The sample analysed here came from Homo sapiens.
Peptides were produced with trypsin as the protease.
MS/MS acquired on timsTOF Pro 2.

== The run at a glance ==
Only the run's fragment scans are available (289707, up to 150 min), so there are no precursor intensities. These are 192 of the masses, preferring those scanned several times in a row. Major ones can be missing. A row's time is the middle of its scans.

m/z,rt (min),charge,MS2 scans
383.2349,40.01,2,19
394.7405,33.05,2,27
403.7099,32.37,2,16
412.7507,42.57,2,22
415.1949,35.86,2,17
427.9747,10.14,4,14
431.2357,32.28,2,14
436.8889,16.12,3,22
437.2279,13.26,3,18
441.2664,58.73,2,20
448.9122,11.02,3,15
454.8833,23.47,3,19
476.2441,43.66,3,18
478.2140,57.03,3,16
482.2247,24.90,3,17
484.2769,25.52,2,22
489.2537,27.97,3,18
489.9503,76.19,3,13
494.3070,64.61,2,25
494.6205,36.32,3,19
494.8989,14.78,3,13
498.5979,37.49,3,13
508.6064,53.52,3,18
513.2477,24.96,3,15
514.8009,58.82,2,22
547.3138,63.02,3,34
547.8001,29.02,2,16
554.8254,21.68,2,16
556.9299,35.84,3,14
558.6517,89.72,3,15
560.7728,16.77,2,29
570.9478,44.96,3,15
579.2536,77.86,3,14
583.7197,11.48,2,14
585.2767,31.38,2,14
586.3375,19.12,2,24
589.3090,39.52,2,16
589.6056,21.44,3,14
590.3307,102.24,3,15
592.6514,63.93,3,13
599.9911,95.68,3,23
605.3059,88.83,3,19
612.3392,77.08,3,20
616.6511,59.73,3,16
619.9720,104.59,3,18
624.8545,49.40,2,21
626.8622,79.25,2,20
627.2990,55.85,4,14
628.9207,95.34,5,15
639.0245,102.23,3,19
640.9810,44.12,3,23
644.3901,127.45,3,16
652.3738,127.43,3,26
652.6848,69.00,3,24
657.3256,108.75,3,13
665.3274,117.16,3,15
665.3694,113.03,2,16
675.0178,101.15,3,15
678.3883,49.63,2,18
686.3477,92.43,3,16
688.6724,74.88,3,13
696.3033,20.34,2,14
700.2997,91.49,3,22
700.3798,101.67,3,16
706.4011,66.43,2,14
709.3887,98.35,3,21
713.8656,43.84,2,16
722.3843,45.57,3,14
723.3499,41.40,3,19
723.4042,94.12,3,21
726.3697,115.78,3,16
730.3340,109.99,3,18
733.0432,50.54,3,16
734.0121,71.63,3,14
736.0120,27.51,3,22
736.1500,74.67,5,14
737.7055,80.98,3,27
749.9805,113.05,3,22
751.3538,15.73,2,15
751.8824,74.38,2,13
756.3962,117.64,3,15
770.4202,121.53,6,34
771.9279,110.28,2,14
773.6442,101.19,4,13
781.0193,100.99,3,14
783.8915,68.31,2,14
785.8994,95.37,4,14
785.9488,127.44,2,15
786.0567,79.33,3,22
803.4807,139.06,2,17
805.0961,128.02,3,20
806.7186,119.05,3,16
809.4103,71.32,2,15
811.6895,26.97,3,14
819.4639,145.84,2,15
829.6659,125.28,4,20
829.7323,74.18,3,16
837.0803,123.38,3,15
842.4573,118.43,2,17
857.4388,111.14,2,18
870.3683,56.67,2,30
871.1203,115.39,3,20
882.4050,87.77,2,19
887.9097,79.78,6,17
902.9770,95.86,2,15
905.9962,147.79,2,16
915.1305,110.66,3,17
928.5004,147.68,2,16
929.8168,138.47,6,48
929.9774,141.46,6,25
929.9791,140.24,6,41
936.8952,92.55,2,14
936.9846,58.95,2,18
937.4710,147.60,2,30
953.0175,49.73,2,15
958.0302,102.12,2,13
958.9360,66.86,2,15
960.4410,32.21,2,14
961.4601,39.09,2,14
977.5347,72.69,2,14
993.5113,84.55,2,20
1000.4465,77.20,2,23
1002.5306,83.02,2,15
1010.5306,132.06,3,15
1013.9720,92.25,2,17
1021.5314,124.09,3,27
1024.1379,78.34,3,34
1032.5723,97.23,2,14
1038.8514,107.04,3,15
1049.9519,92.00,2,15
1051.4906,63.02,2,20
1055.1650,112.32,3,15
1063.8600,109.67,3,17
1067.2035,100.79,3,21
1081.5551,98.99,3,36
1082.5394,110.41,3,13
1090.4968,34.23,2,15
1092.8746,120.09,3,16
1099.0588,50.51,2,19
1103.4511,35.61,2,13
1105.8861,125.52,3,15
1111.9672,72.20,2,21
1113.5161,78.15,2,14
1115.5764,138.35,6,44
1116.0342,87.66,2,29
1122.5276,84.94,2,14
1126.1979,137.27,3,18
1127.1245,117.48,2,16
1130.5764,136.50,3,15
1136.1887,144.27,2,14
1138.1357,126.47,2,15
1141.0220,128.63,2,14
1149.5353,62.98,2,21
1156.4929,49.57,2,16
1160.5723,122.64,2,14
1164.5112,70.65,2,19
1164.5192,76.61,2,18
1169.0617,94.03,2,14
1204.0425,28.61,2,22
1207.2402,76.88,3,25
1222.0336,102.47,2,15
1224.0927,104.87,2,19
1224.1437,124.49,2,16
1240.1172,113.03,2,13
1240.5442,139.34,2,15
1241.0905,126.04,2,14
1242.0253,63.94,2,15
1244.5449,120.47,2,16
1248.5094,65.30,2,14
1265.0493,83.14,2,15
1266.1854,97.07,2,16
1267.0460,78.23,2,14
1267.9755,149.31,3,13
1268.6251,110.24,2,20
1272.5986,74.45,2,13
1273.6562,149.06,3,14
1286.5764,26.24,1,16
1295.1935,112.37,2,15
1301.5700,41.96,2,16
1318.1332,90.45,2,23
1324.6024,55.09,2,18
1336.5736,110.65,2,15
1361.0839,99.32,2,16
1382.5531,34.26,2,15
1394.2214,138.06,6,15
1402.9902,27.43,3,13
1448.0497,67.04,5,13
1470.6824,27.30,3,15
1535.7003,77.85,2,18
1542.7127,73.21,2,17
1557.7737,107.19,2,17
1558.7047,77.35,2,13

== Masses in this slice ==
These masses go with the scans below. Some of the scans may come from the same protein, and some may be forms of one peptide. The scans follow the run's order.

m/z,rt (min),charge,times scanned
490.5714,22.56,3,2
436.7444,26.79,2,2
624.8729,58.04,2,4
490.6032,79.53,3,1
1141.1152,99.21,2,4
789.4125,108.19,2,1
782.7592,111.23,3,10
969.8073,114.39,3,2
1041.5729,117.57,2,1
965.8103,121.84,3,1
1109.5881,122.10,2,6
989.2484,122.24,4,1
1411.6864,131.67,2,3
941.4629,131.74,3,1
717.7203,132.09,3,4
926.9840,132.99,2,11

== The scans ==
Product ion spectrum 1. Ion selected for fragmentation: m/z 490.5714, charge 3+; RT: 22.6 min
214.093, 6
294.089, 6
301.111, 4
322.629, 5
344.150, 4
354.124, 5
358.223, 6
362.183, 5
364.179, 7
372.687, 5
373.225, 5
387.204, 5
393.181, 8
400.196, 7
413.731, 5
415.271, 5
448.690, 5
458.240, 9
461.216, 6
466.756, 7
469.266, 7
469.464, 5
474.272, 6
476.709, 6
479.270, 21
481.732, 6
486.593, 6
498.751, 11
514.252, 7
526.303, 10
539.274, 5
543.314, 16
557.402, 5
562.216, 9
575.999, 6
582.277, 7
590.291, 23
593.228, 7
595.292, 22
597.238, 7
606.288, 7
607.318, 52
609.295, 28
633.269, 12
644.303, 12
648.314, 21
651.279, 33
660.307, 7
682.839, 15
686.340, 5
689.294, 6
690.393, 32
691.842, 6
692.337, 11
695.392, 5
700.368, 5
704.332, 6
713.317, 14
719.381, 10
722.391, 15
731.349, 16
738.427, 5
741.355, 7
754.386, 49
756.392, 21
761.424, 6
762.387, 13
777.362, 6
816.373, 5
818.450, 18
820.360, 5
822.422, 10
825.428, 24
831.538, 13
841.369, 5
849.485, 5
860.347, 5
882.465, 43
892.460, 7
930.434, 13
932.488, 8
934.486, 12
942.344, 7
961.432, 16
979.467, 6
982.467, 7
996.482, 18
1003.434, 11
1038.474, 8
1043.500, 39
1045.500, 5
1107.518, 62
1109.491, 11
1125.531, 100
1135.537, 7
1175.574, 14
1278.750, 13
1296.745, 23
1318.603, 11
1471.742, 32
Best match: SSGIENGAFQGM(ox)KK (confidence 99%)
Protein: Decorin (DCN, P07585)
Matched peaks:
  1125.531 y10
  1107.518 y10-H2O
  607.318 y5
  754.386 y6
  882.465 y8
  690.393 y6-CH4SO
  825.428 y7
  590.291 y5-NH3
  479.270 y4
  648.314 y12++
  996.482 y9
  818.450 y8-CH4SO
  682.839 y13-H2O++
  498.751 y9++
  932.488 y9-CH4SO
  461.216 int QGM(ox)K
  761.424 y7-CH4SO
  691.842 y13++
  979.467 y9-NH3
  301.111 int ENG

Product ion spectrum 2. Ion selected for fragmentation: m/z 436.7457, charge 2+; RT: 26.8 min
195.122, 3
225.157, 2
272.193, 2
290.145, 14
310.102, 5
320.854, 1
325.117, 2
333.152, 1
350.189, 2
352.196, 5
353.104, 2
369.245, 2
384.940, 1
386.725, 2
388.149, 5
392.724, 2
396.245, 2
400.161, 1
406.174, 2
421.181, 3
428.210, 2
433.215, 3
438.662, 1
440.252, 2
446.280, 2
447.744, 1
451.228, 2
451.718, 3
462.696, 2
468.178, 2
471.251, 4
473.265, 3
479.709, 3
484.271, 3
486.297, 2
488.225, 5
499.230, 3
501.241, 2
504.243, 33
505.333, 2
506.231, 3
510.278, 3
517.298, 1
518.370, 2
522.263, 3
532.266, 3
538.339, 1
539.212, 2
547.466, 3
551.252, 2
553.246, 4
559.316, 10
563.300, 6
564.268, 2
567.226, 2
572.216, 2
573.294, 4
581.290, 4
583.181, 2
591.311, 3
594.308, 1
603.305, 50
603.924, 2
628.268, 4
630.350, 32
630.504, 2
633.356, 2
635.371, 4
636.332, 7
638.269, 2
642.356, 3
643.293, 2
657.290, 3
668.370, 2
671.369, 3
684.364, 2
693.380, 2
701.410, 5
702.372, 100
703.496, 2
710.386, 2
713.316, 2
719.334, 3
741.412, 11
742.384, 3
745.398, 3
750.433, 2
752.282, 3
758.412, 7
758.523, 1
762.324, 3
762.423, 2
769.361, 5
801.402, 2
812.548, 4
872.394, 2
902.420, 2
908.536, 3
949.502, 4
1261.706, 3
Best match: AVVVVDDR (confidence 60%)
Protein: Paraspeckle component 1 (PSPC1, Q8WXF1), if the peptide is right
Matched peaks:
  702.372 y6
  603.305 y5
  504.243 y4
  290.145 y2
  388.149 y3-NH3
  369.245 b4
  684.364 y6-H2O

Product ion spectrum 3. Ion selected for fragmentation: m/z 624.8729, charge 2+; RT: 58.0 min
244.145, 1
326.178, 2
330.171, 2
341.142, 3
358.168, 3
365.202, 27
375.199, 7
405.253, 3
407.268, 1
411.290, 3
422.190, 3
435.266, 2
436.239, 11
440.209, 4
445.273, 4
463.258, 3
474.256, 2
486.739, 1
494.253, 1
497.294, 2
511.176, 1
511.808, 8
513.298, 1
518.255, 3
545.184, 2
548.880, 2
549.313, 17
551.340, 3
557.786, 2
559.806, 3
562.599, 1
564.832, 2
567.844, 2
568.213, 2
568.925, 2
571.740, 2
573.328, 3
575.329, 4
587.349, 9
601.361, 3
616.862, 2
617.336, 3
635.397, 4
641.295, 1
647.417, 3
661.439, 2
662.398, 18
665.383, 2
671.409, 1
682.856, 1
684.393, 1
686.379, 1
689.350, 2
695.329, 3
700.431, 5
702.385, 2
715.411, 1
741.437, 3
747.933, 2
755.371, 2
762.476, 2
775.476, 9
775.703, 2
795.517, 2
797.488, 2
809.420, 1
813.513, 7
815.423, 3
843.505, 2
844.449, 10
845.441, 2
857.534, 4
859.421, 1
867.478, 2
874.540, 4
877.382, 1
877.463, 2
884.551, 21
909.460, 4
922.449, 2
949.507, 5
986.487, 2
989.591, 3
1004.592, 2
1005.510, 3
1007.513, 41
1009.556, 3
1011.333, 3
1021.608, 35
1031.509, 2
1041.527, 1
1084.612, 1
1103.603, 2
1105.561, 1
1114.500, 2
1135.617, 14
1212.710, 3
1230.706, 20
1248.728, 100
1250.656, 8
Best match: NLHALILVNNK (confidence 99%)
Protein: Decorin (DCN, P07585)
Matched peaks:
  1248.728 precursor
  1021.608 y9
  884.551 y8
  662.398 b6
  549.313 b5
  587.349 y5
  775.476 b7
  813.513 y7
  375.199 y3
  700.431 y6
  857.534 b8-NH3
  874.540 b8
  358.168 y3-NH3
  435.266 int LHAL
  1004.592 y9-NH3
  474.256 y4
  567.844 y10++
  407.268 y7++
  1084.612 b10-H2O

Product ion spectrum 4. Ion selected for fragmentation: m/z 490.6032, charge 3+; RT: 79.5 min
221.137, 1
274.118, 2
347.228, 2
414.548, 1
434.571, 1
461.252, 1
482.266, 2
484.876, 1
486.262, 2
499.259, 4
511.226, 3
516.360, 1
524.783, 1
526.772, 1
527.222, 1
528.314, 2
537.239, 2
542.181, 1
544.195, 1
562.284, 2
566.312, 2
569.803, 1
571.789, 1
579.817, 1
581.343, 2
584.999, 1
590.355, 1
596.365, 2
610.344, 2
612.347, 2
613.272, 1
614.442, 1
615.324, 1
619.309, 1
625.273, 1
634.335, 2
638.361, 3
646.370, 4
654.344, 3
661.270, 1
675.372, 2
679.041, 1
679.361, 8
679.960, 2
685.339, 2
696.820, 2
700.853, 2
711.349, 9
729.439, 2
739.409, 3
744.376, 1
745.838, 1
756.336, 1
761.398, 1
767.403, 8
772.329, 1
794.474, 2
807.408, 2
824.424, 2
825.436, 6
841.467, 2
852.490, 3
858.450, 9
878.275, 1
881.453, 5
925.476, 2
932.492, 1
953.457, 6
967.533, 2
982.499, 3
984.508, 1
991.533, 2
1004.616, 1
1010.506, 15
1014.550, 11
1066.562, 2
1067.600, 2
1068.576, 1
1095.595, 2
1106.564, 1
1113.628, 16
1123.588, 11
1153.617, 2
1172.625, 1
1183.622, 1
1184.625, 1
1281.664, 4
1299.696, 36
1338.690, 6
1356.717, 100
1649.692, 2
Best match: LGWVRPDLGELSK (confidence 98%)
Protein: NADH dehydrogenase [ubiquinone] 1 alpha subcomplex subunit 8 (NDUFA8, P51970)
Matched peaks:
  1356.717 y12
  1299.696 y11
  1113.628 y10
  1014.550 y9
  1123.588 b10
  858.450 y8
  646.370 y6
  347.228 y3
  807.408 b7-NH3
  482.266 int RPDL
  744.376 y7-NH3
  761.398 y7
  1106.564 b10-NH3

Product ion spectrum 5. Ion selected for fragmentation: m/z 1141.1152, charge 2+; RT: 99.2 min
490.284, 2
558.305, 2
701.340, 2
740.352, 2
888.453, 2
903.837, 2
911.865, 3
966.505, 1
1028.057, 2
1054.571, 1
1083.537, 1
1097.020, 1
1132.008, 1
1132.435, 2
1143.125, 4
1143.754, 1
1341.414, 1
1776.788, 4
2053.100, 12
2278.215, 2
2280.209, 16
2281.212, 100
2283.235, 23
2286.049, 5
Best match: DLPPDTTLLDLQNNKITEIK (confidence 60%)
Protein: Decorin (DCN, P07585), if the peptide is right
Matched peaks:
  2053.100 y18
  490.284 y4
  740.352 b7
  966.505 b9

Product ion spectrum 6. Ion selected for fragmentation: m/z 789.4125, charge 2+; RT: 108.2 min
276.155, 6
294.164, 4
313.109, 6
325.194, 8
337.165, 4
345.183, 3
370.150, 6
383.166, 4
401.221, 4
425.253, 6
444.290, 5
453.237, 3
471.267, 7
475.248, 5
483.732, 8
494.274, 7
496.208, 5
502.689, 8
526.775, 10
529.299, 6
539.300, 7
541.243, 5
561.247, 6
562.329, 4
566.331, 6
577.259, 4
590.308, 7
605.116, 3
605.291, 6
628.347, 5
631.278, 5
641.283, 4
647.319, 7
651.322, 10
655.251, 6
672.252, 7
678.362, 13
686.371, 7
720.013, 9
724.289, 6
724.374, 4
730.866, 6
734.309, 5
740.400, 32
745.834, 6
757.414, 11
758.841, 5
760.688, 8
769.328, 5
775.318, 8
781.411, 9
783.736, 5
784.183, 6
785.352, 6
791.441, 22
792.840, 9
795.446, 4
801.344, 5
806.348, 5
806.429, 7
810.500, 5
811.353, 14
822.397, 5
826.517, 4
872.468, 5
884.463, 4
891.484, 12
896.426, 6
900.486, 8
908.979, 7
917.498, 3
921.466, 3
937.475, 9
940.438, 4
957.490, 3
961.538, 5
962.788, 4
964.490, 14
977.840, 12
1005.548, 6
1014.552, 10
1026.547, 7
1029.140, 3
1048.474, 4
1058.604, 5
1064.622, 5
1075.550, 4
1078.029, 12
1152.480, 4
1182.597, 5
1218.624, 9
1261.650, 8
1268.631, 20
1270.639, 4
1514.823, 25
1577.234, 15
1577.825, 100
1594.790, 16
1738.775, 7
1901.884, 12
Best match: VPINESFISM(ox)VIGR (confidence 90%)
Protein: WASH complex subunit 5 (WASHC5, Q12768)
Matched peaks:
  791.441 y7
  1268.631 y11
  678.362 y6
  900.486 b8
  444.290 y4

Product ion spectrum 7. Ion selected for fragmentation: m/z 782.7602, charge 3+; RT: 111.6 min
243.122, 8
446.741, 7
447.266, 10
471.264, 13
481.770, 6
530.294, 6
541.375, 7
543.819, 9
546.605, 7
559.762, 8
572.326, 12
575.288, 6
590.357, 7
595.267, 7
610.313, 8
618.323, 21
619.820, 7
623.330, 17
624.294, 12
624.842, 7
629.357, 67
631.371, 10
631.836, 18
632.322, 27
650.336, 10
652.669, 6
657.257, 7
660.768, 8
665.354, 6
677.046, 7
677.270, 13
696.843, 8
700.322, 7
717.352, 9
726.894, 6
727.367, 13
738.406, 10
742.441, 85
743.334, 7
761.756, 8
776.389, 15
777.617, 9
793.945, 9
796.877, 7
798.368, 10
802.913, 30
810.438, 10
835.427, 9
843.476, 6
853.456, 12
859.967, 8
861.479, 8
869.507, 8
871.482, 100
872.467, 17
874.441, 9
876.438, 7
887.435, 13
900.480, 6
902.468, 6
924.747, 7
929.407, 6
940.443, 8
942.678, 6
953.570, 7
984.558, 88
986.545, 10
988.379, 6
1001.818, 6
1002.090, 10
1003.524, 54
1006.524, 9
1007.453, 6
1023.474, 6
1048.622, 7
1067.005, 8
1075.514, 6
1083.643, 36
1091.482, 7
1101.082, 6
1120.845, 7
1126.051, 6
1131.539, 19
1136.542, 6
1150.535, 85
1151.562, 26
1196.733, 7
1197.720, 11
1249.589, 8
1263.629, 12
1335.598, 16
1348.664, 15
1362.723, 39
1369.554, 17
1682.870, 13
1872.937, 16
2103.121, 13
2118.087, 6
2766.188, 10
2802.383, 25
Best match: KVTFN(deam)GLNQM(ox)IVIELGTNPLK (confidence 65%); else KVTFNGLN(deam)QM(ox)IVIELGTNPLK (confidence 15%); else KVTFNGLNQ(deam)M(ox)IVIELGTNPLK (confidence 5%)
Localization is not certain.
Protein: Decorin (DCN, P07585)
Matched peaks for the leading candidate:
  871.482 y8
  984.558 y9
  742.441 y7
  1150.535 b10
  629.357 y6
  1003.524 b9
  1362.723 b12
  1083.643 y10
  802.913 b14++
  632.322 b11++
  623.330 b11-H2O++
  1263.629 b11
  572.326 y5
  853.456 y8-H2O
  738.406 b13++
  1196.733 y11
  590.357 y11-NH3++
  1101.082 y20-NH3++

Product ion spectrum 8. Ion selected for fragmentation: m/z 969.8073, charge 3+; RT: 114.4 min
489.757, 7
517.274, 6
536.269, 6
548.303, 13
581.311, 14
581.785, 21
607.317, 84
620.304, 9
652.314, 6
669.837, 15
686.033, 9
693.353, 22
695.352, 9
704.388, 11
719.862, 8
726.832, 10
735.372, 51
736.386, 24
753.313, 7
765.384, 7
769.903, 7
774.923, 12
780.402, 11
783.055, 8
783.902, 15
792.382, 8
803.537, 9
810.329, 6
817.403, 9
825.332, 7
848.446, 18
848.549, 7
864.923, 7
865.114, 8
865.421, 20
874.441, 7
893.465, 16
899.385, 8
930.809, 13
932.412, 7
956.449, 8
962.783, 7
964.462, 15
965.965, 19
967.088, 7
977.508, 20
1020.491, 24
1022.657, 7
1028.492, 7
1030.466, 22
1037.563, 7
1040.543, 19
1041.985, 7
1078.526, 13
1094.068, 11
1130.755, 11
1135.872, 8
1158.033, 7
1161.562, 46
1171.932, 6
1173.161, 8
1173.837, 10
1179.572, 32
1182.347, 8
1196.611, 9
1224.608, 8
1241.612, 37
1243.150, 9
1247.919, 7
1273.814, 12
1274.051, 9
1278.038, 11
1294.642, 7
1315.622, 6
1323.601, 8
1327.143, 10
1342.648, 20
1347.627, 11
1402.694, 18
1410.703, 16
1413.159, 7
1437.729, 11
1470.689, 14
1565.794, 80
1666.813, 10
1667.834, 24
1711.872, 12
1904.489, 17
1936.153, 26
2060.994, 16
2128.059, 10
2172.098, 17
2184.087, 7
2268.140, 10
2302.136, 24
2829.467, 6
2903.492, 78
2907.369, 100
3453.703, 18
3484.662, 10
Best match: KASYSGVSLFSNPVQYW(ox)EIQPSTFR (confidence 90%)
Protein: Decorin (DCN, P07585)
Matched peaks:
  607.317 y5
  1565.794 b15
  735.372 y6
  1161.562 y9-H2O
  1241.612 b12
  1179.572 y9
  1030.466 b18++
  693.353 b7
  581.785 y9-NH3++
  977.508 y8
  1342.648 y10
  965.965 b17++
  1040.543 b10
  848.446 y7
  893.465 b9
  669.837 b13++
  1470.689 y11
  1078.526 b19-NH3++
  1437.729 b14
  780.402 b8
  726.832 y11-H2O++
  1666.813 y13
  2128.059 y17
  1224.608 b12-NH3
  864.923 b16++

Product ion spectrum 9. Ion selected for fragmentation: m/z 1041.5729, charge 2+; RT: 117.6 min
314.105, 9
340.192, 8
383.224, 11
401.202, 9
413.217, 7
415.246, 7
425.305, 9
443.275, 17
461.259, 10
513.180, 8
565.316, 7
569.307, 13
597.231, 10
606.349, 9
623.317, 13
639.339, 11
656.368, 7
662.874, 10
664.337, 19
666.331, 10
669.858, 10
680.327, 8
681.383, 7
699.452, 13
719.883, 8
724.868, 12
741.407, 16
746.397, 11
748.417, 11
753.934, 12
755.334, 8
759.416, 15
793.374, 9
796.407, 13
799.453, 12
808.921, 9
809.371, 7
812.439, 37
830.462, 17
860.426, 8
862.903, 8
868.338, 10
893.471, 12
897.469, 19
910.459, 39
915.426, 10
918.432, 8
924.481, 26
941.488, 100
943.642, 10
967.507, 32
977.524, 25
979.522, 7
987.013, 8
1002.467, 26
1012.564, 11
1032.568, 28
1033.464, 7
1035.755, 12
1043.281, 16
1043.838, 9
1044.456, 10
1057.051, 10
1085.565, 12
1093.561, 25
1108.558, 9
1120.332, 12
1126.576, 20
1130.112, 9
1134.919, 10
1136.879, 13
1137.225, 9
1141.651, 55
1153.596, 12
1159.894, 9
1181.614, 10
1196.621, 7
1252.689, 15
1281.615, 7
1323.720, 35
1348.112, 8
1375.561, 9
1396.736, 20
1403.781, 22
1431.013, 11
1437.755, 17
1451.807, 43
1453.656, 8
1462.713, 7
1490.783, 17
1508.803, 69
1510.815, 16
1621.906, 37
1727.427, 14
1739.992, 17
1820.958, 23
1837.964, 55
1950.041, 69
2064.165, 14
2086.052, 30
Best match: GKVQAELSQPLTAGGAISELL (confidence 90%)
Protein: Retinoblastoma-binding protein 5 (RBBP5, Q15291)
Matched peaks:
  941.488 b9
  1508.803 b16
  1837.964 b19
  1141.651 y12
  1451.807 y15-H2O
  1621.906 b17
  812.439 y9-H2O
  1323.720 b13
  967.507 b20-NH3++
  1032.568 precursor-H2O++
  924.481 b9-NH3
  1820.958 b19-NH3
  1490.783 b16-H2O
  1437.755 b15
  830.462 y9
  741.407 y8-H2O
  1252.689 b12
  759.416 y8
  796.407 b8-NH3
  746.397 b16-NH3++
  461.259 y4
  401.202 int AELS

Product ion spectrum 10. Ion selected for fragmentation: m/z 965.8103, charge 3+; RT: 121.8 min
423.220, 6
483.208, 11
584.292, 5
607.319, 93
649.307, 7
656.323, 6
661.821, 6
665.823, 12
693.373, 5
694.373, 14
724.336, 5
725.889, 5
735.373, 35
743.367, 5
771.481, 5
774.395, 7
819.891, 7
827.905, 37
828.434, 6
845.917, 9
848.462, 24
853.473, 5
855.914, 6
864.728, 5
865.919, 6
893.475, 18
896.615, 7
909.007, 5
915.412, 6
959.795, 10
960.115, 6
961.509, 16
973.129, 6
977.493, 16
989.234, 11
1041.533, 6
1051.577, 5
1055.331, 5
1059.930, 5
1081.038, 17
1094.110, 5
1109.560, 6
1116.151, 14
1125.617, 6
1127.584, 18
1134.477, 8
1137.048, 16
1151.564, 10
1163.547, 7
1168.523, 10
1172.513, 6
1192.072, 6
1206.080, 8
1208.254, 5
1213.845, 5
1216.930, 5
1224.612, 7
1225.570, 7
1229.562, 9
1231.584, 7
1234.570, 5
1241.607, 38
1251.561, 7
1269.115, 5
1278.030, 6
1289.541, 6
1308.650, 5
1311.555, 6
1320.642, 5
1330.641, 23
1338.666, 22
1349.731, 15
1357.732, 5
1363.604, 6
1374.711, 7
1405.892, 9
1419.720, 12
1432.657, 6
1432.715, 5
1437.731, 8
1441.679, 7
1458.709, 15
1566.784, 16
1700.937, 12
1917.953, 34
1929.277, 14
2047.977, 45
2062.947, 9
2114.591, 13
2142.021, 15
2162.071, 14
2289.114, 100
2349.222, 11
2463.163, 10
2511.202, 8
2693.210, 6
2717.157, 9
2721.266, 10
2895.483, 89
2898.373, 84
Compared with scan 8, the neutral mass is about 11.99 Da lighter. The peaks in common include scan 8's b9, b12, b14, y5, y6, y7 and y8. Shifted by that mass: that scan's y10 to 1330.641, y11 to 1458.709.
Best match: KASYSGVSLFSNPVQYW(kyn)EIQPSTFR (confidence 90%)
Protein: Decorin (DCN, P07585)
Matched peaks:
  2289.114 b20
  607.319 y5
  2047.977 b18
  1241.607 b12
  827.905 y13++
  735.373 y6
  848.462 y7
  1330.641 y10
  1338.666 b13
  1127.584 b11
  893.475 b9
  1081.038 b19++
  977.493 y8
  1458.709 y11
  1419.720 b14-H2O
  665.823 y10++
  2721.266 b24
  959.795 precursor-H2O+++
  1151.564 y19++
  1437.731 b14
  774.395 b15-H2O++
  1441.679 y11-NH3
  1224.612 b12-NH3
  1109.560 b11-H2O
  855.914 b16-H2O++
  584.292 y9++
  1320.642 b13-H2O

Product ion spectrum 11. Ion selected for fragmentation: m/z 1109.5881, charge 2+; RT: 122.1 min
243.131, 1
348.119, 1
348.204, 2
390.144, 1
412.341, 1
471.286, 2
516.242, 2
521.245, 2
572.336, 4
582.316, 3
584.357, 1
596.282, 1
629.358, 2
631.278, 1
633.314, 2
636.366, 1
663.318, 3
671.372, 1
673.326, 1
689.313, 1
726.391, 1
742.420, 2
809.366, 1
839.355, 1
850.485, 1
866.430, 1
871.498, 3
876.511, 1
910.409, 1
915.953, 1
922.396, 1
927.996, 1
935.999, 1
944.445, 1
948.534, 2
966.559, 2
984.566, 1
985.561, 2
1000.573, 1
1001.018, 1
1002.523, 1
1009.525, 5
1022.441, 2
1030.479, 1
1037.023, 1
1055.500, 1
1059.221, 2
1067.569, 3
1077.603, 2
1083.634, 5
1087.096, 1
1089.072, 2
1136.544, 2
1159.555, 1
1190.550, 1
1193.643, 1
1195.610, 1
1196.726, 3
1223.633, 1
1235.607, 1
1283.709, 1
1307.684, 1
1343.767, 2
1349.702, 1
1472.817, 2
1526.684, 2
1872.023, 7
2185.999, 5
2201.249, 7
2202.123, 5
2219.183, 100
Best match: VTFN(deam)GLNQM(ox)IVIELGTNPLK (confidence 85%)
Protein: Decorin (DCN, P07585)
Matched peaks:
  1009.525 y18++
  1083.634 y10
  572.336 y5
  1196.726 y11
  871.498 y8
  1022.441 b9
  629.358 y6
  966.559 y9-H2O
  471.286 y4
  633.314 b6
  1343.767 y12
  984.566 y9
  935.999 y17++
  1001.018 y18-NH3++

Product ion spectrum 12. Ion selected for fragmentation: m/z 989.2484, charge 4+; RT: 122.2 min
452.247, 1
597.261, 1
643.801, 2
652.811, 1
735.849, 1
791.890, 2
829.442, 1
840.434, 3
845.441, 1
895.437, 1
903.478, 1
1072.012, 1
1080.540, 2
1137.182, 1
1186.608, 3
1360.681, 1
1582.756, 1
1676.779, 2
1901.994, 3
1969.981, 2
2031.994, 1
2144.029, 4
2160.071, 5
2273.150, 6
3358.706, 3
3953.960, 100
Best match: (pyro)-QELNEPPKQSTSFLVLQEILESEEKGDPNKPSGFR (confidence 60%)
Protein: PDZ and LIM domain protein 1 (PDLIM1, O00151), if the peptide is right
Matched peaks:
  3953.960 precursor
  2273.150 y20
  2160.071 y19
  1186.608 y21++
  791.890 b14++
  1676.779 y15
  1080.540 y19++
  895.437 y16++
  597.261 b5
  1072.012 y19-NH3++
  2031.994 y18
  1582.756 b14
  652.811 b12-H2O++

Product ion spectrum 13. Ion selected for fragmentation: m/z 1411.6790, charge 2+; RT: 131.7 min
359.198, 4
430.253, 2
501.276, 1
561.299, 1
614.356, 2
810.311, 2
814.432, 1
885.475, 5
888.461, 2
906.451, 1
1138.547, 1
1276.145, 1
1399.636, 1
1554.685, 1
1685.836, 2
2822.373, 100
Best match: ATFAGLYSLDVGEEGDQAIAEALAAPSR (confidence 60%)
Protein: Glutathione synthetase (GSS, P48637), if the peptide is right
Matched peaks:
  2822.373 precursor
  885.475 y9
  359.198 y3
  614.356 y6
  814.432 y8
  501.276 y5
  906.451 b9-H2O
  561.299 b6
  1138.547 b11

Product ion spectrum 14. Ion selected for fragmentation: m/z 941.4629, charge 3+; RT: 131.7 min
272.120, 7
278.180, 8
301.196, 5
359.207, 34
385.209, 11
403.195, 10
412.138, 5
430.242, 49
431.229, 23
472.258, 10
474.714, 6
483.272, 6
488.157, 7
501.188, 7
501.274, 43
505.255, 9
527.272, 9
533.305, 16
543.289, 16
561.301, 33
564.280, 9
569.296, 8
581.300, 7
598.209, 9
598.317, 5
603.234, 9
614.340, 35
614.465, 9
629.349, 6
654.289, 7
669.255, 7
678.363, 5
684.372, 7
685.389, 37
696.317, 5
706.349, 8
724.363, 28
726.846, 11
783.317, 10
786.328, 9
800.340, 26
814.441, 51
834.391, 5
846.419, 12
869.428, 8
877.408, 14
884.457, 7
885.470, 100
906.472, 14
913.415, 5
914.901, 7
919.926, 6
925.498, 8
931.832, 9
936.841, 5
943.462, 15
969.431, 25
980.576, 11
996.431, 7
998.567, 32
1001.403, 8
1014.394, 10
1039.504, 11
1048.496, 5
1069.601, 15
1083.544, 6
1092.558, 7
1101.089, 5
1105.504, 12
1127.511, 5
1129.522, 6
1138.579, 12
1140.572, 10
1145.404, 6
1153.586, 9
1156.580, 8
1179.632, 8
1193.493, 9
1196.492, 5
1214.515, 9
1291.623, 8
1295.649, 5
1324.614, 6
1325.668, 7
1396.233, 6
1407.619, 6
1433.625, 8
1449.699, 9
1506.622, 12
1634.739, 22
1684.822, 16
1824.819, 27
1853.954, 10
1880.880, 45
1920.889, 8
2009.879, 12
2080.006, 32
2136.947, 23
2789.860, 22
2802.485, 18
Best match: ATFAGLYSLDVGEEGDQAIAEALAAPSR (confidence 90%)
Protein: Glutathione synthetase (GSS, P48637)
Matched peaks:
  885.470 y9
  814.441 y8
  430.242 y4
  1880.880 y19-H2O
  501.274 y5
  685.389 y7
  359.207 y3
  561.301 b6
  998.567 y10
  724.363 b7
  1824.819 b18
  533.305 a6
  543.289 b6-H2O
  1684.822 y17
  1069.601 y11
  906.472 b9-H2O
  1138.579 b11
  385.209 int LDVG
  1039.504 b10
  1179.632 y12-H2O
  1920.889 b19-NH3
  706.349 b7-H2O
  1325.668 y26++
  483.272 y5-H2O
  1295.649 y13-NH3
  834.391 y17-NH3++

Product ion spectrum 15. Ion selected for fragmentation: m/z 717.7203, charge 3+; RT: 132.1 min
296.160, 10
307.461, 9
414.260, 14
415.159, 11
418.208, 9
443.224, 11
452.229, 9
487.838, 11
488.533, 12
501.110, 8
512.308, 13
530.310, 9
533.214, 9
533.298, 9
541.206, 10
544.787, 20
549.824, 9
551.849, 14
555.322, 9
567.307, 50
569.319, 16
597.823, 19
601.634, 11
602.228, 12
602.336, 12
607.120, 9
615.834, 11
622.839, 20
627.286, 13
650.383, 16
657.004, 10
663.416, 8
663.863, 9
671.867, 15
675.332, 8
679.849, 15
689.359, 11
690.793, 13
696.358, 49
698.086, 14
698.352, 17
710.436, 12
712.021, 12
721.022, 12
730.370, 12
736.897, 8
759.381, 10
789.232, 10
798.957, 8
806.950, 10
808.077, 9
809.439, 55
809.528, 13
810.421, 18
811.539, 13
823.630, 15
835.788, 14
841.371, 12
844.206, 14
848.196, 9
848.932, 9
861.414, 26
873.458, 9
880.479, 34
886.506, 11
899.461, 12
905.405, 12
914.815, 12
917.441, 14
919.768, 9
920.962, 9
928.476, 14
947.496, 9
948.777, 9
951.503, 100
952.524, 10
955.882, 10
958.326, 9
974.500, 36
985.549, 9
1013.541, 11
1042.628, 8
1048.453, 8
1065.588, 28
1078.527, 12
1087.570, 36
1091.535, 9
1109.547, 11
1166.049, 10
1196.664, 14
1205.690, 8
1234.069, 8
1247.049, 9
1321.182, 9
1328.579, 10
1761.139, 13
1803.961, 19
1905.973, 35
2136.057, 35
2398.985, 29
Best match: GLKNVFDEAILAALEPPEPK (confidence 90%)
Protein: Cell division control protein 42 homolog (CDC42, P60953)
Matched peaks:
  951.503 y9
  809.439 y7
  567.307 y5
  696.358 y6
  1087.570 b10
  974.500 b9
  880.479 y8
  671.867 b13++
  512.308 b5
  443.224 b8-H2O++
  452.229 b8++

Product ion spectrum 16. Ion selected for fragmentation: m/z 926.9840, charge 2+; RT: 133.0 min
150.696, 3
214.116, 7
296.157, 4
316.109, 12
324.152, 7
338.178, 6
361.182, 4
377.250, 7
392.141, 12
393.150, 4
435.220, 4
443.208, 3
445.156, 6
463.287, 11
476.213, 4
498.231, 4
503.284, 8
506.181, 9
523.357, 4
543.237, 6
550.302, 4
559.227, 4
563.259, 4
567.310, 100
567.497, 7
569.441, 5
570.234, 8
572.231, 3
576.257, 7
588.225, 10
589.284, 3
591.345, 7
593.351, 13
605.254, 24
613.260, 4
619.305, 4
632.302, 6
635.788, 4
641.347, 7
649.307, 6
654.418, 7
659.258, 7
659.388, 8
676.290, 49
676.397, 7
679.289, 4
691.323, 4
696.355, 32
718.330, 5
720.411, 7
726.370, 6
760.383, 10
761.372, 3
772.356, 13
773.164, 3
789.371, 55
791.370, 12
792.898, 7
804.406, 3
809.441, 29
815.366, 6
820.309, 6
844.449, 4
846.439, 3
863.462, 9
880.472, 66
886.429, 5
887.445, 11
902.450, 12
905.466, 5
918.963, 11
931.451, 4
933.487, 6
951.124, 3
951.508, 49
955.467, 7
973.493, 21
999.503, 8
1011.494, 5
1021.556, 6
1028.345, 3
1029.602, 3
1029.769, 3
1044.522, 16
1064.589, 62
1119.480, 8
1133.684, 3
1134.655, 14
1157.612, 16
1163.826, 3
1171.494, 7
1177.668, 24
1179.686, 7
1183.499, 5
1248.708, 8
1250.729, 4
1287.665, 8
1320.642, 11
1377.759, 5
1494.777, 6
Relative to scan 15, this peptide measures about 298.19 Da lighter. Recurring here: that scan's y5, y6, y7, y8 and y9. Shifted by that mass: that scan's b5 to 214.116 (b2 here), b10 to 789.371 (b7 here).
Best match: NVFDEAILAALEPPEPK (confidence 99%)
Protein: Cell division control protein 42 homolog (CDC42, P60953)
Matched peaks:
  567.310 y5
  880.472 y8
  1064.589 y10
  789.371 b7
  951.508 y9
  676.290 b6
  696.355 y6
  809.441 y7
  1177.668 y11
  605.254 b5
  973.493 b9
  1157.612 b11
  1044.522 b10
  772.356 b7-NH3
  902.450 b8
  316.109 int DEA
  392.141 int FDE
  588.225 b5-NH3
  1248.708 y12
  214.116 b2
  955.467 b9-H2O
  659.258 b6-NH3
  324.152 int EPP
  933.487 y9-H2O
  1377.759 y13
  476.213 b4
  361.182 b3
  761.372 a7

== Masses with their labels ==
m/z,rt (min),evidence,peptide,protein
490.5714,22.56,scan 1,SSGIENGAFQGM(ox)KK,DCN
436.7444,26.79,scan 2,AVVVVDDR (uncertain),"PSPC1, if the peptide is right"
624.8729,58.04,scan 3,NLHALILVNNK,DCN
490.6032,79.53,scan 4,LGWVRPDLGELSK,NDUFA8
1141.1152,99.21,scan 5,DLPPDTTLLDLQNNKITEIK (uncertain),"DCN, if the peptide is right"
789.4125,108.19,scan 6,VPINESFISM(ox)VIGR,WASHC5
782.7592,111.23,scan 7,KVTFN(deam)GLNQM(ox)IVIELGTNPLK (site uncertain),DCN
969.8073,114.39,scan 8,KASYSGVSLFSNPVQYW(ox)EIQPSTFR,DCN
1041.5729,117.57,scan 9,GKVQAELSQPLTAGGAISELL,RBBP5
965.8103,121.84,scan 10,KASYSGVSLFSNPVQYW(kyn)EIQPSTFR,DCN
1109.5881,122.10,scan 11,VTFN(deam)GLNQM(ox)IVIELGTNPLK,DCN
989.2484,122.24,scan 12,(pyro)-QELNEPPKQSTSFLVLQEILESEEKGDPNKPSGFR (uncertain),"PDLIM1, if the peptide is right"
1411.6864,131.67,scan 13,ATFAGLYSLDVGEEGDQAIAEALAAPSR (uncertain),"GSS, if the peptide is right"
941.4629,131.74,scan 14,ATFAGLYSLDVGEEGDQAIAEALAAPSR,GSS
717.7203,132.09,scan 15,GLKNVFDEAILAALEPPEPK,CDC42
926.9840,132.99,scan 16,NVFDEAILAALEPPEPK,CDC42

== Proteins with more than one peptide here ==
- Scans 1, 3, 7, 8, 10 and 11: 5 peptides of Decorin (DCN, P07585). These scans cover residues 106-116, 167-201 and 321-345 of its 359 residues. Scan 5 may belong here too.
- Scans 15 and 16: 2 peptides of Cell division control protein 42 homolog (CDC42, P60953). These scans cover residues 164-183 of its 191 residues.